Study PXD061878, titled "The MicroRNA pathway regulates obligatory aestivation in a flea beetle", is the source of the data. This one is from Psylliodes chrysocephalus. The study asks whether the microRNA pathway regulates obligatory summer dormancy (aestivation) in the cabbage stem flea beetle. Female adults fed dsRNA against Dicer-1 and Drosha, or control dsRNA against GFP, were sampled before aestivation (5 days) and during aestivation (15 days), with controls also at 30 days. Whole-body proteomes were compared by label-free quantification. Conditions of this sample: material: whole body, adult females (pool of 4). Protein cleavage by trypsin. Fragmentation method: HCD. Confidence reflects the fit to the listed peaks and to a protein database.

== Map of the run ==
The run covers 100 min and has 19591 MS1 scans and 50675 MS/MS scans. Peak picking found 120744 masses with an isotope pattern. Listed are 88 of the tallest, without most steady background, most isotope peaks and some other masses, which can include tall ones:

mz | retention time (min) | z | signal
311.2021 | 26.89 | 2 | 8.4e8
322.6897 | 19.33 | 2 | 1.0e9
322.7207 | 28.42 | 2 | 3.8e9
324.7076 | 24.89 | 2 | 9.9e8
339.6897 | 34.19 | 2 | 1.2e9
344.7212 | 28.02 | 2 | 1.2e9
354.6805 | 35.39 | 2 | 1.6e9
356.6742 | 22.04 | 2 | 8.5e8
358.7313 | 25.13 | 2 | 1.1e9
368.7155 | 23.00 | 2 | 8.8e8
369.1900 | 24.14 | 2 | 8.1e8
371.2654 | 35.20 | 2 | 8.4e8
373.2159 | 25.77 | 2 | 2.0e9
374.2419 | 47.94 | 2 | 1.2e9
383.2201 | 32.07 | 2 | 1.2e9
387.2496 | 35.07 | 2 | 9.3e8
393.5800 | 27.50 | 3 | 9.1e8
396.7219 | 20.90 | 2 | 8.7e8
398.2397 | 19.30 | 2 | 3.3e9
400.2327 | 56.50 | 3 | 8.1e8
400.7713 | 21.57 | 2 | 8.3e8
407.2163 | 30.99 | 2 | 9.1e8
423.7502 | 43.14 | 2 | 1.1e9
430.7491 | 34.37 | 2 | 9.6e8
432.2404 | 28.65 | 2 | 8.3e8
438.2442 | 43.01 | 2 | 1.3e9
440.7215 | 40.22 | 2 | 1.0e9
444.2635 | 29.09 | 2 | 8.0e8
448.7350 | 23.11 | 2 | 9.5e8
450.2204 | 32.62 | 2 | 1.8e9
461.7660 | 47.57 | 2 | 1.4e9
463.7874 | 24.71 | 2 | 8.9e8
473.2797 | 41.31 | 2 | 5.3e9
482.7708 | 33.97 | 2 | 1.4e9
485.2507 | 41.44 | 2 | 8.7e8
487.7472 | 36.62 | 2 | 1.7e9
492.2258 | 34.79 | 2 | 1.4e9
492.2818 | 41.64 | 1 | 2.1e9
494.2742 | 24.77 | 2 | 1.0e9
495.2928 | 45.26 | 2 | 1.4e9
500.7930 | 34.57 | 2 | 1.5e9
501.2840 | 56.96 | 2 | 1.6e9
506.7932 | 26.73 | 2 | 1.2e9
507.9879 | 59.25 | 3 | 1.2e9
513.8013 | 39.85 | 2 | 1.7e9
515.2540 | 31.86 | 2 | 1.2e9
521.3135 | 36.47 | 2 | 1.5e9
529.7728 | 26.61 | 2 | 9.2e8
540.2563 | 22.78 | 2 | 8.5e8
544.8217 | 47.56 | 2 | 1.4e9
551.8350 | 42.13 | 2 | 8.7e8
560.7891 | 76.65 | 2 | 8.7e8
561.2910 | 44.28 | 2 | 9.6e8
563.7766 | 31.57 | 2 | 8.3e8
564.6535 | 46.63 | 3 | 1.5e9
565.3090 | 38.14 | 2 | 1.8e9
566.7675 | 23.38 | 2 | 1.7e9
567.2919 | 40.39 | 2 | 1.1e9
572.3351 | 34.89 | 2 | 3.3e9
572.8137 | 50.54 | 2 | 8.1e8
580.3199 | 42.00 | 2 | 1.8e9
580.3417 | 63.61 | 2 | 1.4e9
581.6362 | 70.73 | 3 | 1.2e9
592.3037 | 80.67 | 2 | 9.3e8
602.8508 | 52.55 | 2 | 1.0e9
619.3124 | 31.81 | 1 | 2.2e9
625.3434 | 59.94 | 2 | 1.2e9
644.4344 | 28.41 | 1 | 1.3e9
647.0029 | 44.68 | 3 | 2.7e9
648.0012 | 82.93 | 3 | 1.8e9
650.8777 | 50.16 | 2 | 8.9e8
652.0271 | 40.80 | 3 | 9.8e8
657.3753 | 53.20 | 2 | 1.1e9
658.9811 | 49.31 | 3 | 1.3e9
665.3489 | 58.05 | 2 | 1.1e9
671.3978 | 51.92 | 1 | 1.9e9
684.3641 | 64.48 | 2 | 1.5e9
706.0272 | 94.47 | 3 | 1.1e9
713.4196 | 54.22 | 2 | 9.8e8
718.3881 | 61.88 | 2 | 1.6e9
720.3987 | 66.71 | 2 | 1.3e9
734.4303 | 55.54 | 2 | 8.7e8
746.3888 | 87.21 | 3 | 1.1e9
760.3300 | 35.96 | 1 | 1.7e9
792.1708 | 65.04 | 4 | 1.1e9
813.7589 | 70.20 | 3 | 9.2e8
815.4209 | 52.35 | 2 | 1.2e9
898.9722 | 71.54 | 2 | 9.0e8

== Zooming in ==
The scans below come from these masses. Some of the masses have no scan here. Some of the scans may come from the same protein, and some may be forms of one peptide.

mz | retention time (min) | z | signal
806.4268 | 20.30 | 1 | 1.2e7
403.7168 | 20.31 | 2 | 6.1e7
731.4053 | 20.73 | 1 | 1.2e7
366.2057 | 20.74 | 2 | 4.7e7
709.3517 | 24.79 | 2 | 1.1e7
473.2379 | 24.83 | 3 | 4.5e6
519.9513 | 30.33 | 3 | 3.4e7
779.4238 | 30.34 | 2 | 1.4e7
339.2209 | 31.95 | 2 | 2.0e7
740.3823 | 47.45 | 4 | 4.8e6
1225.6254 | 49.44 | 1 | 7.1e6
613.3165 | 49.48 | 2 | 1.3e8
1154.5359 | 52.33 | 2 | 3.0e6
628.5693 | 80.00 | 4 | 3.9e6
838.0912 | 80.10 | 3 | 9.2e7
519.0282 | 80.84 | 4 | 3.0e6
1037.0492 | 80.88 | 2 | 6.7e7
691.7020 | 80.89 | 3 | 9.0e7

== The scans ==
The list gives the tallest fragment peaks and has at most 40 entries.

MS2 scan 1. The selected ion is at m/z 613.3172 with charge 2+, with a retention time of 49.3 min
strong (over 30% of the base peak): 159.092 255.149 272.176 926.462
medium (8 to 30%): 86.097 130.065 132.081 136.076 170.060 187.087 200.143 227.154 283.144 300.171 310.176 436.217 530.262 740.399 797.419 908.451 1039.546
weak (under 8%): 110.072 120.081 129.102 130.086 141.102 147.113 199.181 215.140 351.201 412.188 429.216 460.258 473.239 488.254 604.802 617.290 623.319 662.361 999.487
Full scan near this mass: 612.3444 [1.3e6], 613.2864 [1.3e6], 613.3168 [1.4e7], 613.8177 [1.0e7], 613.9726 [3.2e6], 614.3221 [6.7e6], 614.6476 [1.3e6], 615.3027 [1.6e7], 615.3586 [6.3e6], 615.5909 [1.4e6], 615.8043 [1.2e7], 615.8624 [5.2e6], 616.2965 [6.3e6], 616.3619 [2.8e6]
Rank 1: WIEGPLGYYK, firm
Protein: Fatty acid synthase (PSYICH_LOCUS15116, A0A9P0DBQ1)
Peak labels: {"147.11": "y1", "310.18": "y2", "473.24": "y3", "530.26": "y4", "740.40": "y6", "797.42": "y7", "926.46": "y8", "1039.55": "y9", "300.17": "b2", "429.22": "b3", "129.10": "y1-H2O", "130.09": "y1-NH3", "908.45": "y8-H2O", "272.18": "a2", "604.80": "p-NH3^2", "86.10": "imm. L/I", "136.08": "imm. Y", "159.09": "imm. W"}

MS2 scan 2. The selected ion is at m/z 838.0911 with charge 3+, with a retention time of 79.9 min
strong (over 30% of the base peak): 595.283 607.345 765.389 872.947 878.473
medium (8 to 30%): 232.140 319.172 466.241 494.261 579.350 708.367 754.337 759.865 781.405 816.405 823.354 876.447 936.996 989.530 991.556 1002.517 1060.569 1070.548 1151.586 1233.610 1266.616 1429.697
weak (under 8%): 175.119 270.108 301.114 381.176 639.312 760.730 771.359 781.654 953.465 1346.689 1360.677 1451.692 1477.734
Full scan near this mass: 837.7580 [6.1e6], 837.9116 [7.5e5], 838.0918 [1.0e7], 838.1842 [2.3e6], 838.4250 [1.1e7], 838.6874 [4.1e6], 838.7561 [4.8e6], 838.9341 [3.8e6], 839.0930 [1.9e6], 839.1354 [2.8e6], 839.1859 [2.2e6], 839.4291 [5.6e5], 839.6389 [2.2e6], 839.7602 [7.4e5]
Rank 1: LPPDALPGDLAGQDC[Carbamidomethyl]ILGLEFSGR with an M+1 precursor, firm
Protein: Fatty acid synthase (PSYICH_LOCUS15116, A0A9P0DBQ1)
Peak labels: {"175.12": "y1", "232.14": "y2", "319.17": "y3", "466.24": "y4", "595.28": "y5", "708.37": "y6", "765.39": "y7", "878.47": "y8", "991.56": "y9", "1151.59": "y10", "1266.62": "y11", "1451.69": "y13", "494.26": "b5", "607.35": "b6", "876.45": "b9", "989.53": "b10", "1060.57": "b11", "1360.68": "b14", "579.35": "a6", "270.11": "PGD internal", "301.11": "GQD internal", "381.18": "PPDA internal"}

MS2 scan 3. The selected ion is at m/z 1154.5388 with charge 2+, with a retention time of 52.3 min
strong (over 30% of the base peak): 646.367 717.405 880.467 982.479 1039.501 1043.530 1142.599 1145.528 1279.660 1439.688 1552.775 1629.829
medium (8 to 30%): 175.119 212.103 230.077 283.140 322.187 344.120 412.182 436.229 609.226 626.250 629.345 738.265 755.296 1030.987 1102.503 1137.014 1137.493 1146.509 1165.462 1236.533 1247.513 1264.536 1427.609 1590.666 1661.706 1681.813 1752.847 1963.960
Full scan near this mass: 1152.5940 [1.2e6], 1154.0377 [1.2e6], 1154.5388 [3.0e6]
Rank 1: NDNPNAELC[Carbamidomethyl]HVYYAPLNFR with an M+1 precursor, firm
Protein: Fatty acid synthase (PSYICH_LOCUS15116, A0A9P0DBQ1)
Peak labels: {"175.12": "y1", "322.19": "y2", "436.23": "y3", "646.37": "y5", "717.41": "y6", "880.47": "y7", "1043.53": "y8", "1142.60": "y9", "1279.66": "y10", "1439.69": "y11", "1552.78": "y12", "1681.81": "y13", "1752.85": "y14", "1963.96": "y16", "982.48": "y16^2", "1039.50": "y17^2", "230.08": "b2", "344.12": "b3", "626.25": "b6", "755.30": "b7", "1165.46": "b10", "1264.54": "b11", "1427.61": "b12", "1590.67": "b13", "1661.71": "b14", "629.35": "y5-NH3", "1030.99": "y17-NH3^2", "609.23": "b6-NH3", "738.27": "b7-NH3", "1247.51": "b11-NH3", "1145.53": "p-NH3^2", "212.10": "NP internal", "283.14": "PNA internal", "412.18": "PNAE internal"}

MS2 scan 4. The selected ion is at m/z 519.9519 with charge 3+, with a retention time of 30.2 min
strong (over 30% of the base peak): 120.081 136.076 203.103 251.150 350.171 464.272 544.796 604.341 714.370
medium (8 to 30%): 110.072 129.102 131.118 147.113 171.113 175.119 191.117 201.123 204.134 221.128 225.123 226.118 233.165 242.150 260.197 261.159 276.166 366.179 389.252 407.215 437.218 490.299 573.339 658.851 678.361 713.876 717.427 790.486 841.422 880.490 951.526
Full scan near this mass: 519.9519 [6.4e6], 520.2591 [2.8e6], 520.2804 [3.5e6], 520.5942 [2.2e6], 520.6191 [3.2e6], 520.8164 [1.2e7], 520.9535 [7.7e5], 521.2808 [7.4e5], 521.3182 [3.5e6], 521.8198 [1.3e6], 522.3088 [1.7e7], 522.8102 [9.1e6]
Rank 1: LQVEHAYINTITR, firm
Protein: Fatty acid synthase (PSYICH_LOCUS15116, A0A9P0DBQ1)
Peak labels: {"175.12": "y1", "276.17": "y2", "389.25": "y3", "490.30": "y4", "604.34": "y5", "717.43": "y6", "880.49": "y7", "951.53": "y8", "544.80": "y9^2", "658.85": "y11^2", "242.15": "b2", "678.36": "b6", "841.42": "b7", "713.88": "y12-H2O^2", "714.37": "y12-NH3^2", "225.12": "b2-NH3", "366.18": "VEH internal", "437.22": "VEHA internal", "110.07": "imm. H", "136.08": "imm. Y"}

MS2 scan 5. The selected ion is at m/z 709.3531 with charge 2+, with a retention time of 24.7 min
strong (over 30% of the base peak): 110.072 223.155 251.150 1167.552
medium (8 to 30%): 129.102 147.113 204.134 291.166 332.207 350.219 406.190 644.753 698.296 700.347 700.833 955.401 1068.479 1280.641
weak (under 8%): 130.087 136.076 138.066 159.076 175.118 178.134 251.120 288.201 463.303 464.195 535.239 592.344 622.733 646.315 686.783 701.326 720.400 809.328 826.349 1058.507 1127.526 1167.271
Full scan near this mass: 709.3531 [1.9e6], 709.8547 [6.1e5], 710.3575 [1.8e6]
Rank 1: HLVLEQYEDSGK, firm
Protein: Fatty acid synthase (PSYICH_LOCUS15116, A0A9P0DBQ1)
Peak labels: {"147.11": "y1", "204.13": "y2", "291.17": "y3", "406.19": "y4", "535.24": "y5", "698.30": "y6", "826.35": "y7", "955.40": "y8", "1068.48": "y9", "1167.55": "y10", "1280.64": "y11", "251.15": "b2", "350.22": "b3", "463.30": "b4", "592.34": "b5", "720.40": "b6", "1127.53": "b9", "129.10": "y1-H2O", "130.09": "y1-NH3", "809.33": "y7-NH3", "332.21": "b3-H2O", "223.16": "a2", "700.35": "p-H2O^2", "700.83": "p-NH3^2", "110.07": "imm. H", "136.08": "imm. Y"}

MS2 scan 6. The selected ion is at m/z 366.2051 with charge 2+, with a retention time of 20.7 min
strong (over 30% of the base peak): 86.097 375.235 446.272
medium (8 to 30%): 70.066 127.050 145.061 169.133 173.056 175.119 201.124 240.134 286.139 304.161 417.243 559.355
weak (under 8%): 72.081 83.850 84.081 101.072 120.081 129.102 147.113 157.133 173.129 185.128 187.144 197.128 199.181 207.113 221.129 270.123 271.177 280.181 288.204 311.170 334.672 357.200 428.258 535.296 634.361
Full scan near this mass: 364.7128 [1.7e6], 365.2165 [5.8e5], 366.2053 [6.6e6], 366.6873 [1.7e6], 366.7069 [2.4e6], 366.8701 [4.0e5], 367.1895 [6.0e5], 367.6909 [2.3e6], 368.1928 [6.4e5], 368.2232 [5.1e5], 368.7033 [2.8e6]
Rank 1: GDLASLR, firm
Protein: Fatty acid synthase (PSYICH_LOCUS15116, A0A9P0DBQ1)
Peak labels: {"175.12": "y1", "288.20": "y2", "375.24": "y3", "446.27": "y4", "559.36": "y5", "280.18": "y5^2", "173.06": "b2", "286.14": "b3", "271.18": "y2-NH3", "428.26": "y4-H2O", "145.06": "a2", "357.20": "p-H2O^2", "157.13": "LA-CO internal", "173.13": "SL-CO internal", "185.13": "LA internal", "201.12": "SL internal", "86.10": "imm. L/I"}

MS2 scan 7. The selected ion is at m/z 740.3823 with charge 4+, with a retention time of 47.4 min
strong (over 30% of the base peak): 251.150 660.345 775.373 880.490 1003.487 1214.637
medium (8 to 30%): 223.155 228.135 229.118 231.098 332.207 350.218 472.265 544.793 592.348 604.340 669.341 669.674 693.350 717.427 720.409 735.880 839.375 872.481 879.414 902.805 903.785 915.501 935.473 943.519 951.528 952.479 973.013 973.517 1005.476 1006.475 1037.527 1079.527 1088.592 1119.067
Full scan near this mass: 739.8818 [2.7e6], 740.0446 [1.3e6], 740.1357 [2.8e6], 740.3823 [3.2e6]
Rank 1: HLVLEQYEDSGKLQVEHAYINTITR with an M+2 precursor, fair; HLVLEQ[Deamidated]YEDSGKLQVEHAYINTITR with an M+1 precursor, speculative
Protein: Fatty acid synthase (PSYICH_LOCUS15116, A0A9P0DBQ1)
Peak labels (best match): {"604.34": "y5", "717.43": "y6", "880.49": "y7", "951.53": "y8", "1088.59": "y9", "544.79": "y9^2", "915.50": "y16^2", "973.01": "y17^2", "1037.53": "y18^2", "1119.07": "y19^2", "902.81": "y23^3", "251.15": "b2", "350.22": "b3", "592.35": "b5", "720.41": "b6", "669.34": "b17^3", "332.21": "b3-H2O", "223.16": "a2", "228.14": "QV internal", "229.12": "VE internal", "669.67": "b17^3 iso1", "973.52": "y17^2 iso1"}

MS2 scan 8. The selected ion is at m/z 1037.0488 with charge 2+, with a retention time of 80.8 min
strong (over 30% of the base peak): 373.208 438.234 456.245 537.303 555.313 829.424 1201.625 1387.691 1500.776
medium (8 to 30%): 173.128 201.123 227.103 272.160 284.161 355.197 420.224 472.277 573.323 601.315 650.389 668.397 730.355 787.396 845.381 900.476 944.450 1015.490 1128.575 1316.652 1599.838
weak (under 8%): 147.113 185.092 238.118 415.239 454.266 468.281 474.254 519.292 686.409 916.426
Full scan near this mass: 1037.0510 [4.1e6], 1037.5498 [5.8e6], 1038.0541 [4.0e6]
Rank 1: SLATTVLADPGFLWEVPEK, firm
Protein: Fatty acid synthase (PSYICH_LOCUS15116, A0A9P0DBQ1)
Peak labels: {"147.11": "y1", "472.28": "y4", "601.32": "y5", "787.40": "y6", "900.48": "y7", "1201.63": "y10", "1316.65": "y11", "1387.69": "y12", "1500.78": "y13", "1599.84": "y14", "201.12": "b2", "272.16": "b3", "373.21": "b4", "474.25": "b5", "573.32": "b6", "686.41": "b7", "454.27": "y4-H2O", "355.20": "b4-H2O", "456.25": "b5-H2O", "555.31": "b6-H2O", "668.40": "b7-H2O", "173.13": "a2", "227.10": "PE internal", "730.36": "PGFLWE internal"}

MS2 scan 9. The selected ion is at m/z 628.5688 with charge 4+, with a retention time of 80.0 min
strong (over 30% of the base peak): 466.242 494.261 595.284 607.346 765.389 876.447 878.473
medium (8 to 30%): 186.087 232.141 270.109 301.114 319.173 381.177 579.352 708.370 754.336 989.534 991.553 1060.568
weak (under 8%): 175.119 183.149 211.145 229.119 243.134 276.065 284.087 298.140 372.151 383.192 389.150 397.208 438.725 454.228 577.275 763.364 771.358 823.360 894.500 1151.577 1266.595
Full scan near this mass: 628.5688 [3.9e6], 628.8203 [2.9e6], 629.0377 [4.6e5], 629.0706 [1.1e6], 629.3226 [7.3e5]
Rank 1: LPPDALPGDLAGQDC[Carbamidomethyl]ILGLEFSGR, firm
Protein: Fatty acid synthase (PSYICH_LOCUS15116, A0A9P0DBQ1)
Peak labels: {"175.12": "y1", "232.14": "y2", "319.17": "y3", "466.24": "y4", "595.28": "y5", "708.37": "y6", "765.39": "y7", "878.47": "y8", "991.55": "y9", "211.15": "b2", "494.26": "b5", "607.35": "b6", "876.45": "b9", "989.53": "b10", "1060.57": "b11", "577.28": "y5-H2O", "183.15": "a2", "579.35": "a6", "186.09": "GQ internal", "229.12": "DL internal", "243.13": "LE internal", "270.11": "PGD internal", "276.07": "DC[Carbamidomethyl] internal", "301.11": "GQD internal", "372.15": "AGQD internal", "381.18": "PPDA internal", "383.19": "LPGD internal", "389.15": "DC[Carbamidomethyl]I internal", "397.21": "PDAL internal", "454.23": "PGDLA internal"}

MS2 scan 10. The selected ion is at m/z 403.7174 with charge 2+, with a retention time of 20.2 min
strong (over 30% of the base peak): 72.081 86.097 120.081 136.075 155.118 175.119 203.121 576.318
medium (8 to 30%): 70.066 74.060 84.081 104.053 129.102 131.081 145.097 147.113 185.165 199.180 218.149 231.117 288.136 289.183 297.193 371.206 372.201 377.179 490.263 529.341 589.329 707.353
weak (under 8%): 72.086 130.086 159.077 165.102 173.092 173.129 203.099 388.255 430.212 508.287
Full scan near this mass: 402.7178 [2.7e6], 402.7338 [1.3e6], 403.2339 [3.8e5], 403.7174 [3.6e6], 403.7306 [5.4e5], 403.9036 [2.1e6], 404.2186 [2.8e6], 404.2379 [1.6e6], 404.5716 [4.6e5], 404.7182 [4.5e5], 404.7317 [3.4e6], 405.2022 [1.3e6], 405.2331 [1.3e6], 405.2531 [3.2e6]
Rank 1: VMGMVAAK, firm
Protein: Fatty acid synthase (PSYICH_LOCUS15116, A0A9P0DBQ1)
Peak labels: {"147.11": "y1", "218.15": "y2", "289.18": "y3", "388.26": "y4", "576.32": "y6", "707.35": "y7", "231.12": "b2", "288.14": "b3", "129.10": "y1-H2O", "130.09": "y1-NH3", "203.12": "a2", "72.08": "imm. V", "84.08": "imm. K-NH3", "104.05": "imm. M"}

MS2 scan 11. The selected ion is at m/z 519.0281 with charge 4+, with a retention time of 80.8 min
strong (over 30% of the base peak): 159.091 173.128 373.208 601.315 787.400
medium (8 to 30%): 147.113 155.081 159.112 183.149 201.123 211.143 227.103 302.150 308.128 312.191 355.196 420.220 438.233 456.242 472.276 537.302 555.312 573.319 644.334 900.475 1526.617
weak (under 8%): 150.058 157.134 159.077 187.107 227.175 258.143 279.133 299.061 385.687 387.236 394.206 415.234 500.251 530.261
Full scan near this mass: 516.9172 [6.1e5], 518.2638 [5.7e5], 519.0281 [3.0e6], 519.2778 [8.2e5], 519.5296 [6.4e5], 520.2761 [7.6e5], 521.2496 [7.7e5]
Same neutral mass as scan 8, in a different charge state and at about the same time. Recurring here: scan 8's b2, b4, b6, y1, y4, y5, y6 and y7.
Rank 1: SLATTVLADPGFLWEVPEK, firm
Protein: Fatty acid synthase (PSYICH_LOCUS15116, A0A9P0DBQ1)
Peak labels: {"147.11": "y1", "187.11": "y3^2", "472.28": "y4", "601.32": "y5", "787.40": "y6", "394.21": "y6^2", "900.48": "y7", "201.12": "b2", "373.21": "b4", "573.32": "b6", "258.14": "y2-H2O", "385.69": "y6-NH3^2", "355.20": "b4-H2O", "456.24": "b5-H2O", "555.31": "b6-H2O", "173.13": "a2", "155.08": "PG internal", "227.10": "PE internal", "302.15": "PGF internal", "415.23": "PGFL internal", "159.09": "imm. W"}

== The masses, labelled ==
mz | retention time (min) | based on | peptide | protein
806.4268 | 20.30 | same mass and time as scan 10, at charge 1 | VMGMVAAK | Fatty acid synthase (A0A9P0DBQ1)
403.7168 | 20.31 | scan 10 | VMGMVAAK | Fatty acid synthase (A0A9P0DBQ1)
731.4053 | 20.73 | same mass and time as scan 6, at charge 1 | GDLASLR | Fatty acid synthase (A0A9P0DBQ1)
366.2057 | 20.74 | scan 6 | GDLASLR | Fatty acid synthase (A0A9P0DBQ1)
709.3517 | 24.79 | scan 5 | HLVLEQYEDSGK | Fatty acid synthase (A0A9P0DBQ1)
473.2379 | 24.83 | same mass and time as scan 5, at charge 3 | HLVLEQYEDSGK | Fatty acid synthase (A0A9P0DBQ1)
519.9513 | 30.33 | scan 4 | LQVEHAYINTITR | Fatty acid synthase (A0A9P0DBQ1)
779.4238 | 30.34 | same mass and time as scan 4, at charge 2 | LQVEHAYINTITR | Fatty acid synthase (A0A9P0DBQ1)
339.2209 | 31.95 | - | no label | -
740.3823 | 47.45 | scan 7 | HLVLEQYEDSGKLQVEHAYINTITR with an M+2 precursor (uncertain) | Fatty acid synthase (A0A9P0DBQ1)
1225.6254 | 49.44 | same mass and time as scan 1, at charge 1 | WIEGPLGYYK | Fatty acid synthase (A0A9P0DBQ1)
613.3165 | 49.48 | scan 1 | WIEGPLGYYK | Fatty acid synthase (A0A9P0DBQ1)
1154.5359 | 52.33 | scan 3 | NDNPNAELC[Carbamidomethyl]HVYYAPLNFR with an M+1 precursor | Fatty acid synthase (A0A9P0DBQ1)
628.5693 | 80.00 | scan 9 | LPPDALPGDLAGQDC[Carbamidomethyl]ILGLEFSGR | Fatty acid synthase (A0A9P0DBQ1)
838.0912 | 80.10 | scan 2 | LPPDALPGDLAGQDC[Carbamidomethyl]ILGLEFSGR with an M+1 precursor | Fatty acid synthase (A0A9P0DBQ1)
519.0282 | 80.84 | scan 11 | SLATTVLADPGFLWEVPEK | Fatty acid synthase (A0A9P0DBQ1)
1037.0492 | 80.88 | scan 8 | SLATTVLADPGFLWEVPEK | Fatty acid synthase (A0A9P0DBQ1)
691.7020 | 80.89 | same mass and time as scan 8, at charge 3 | SLATTVLADPGFLWEVPEK | Fatty acid synthase (A0A9P0DBQ1)

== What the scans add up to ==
- Scans 1, 2, 3, 4, 5, 6, 7, 8, 9, 10 and 11: 9 peptides of Fatty acid synthase (PSYICH_LOCUS15116, A0A9P0DBQ1). These scans cover residues 1405-1465, 1474-1497 and 1504-1530 of its 2380 residues.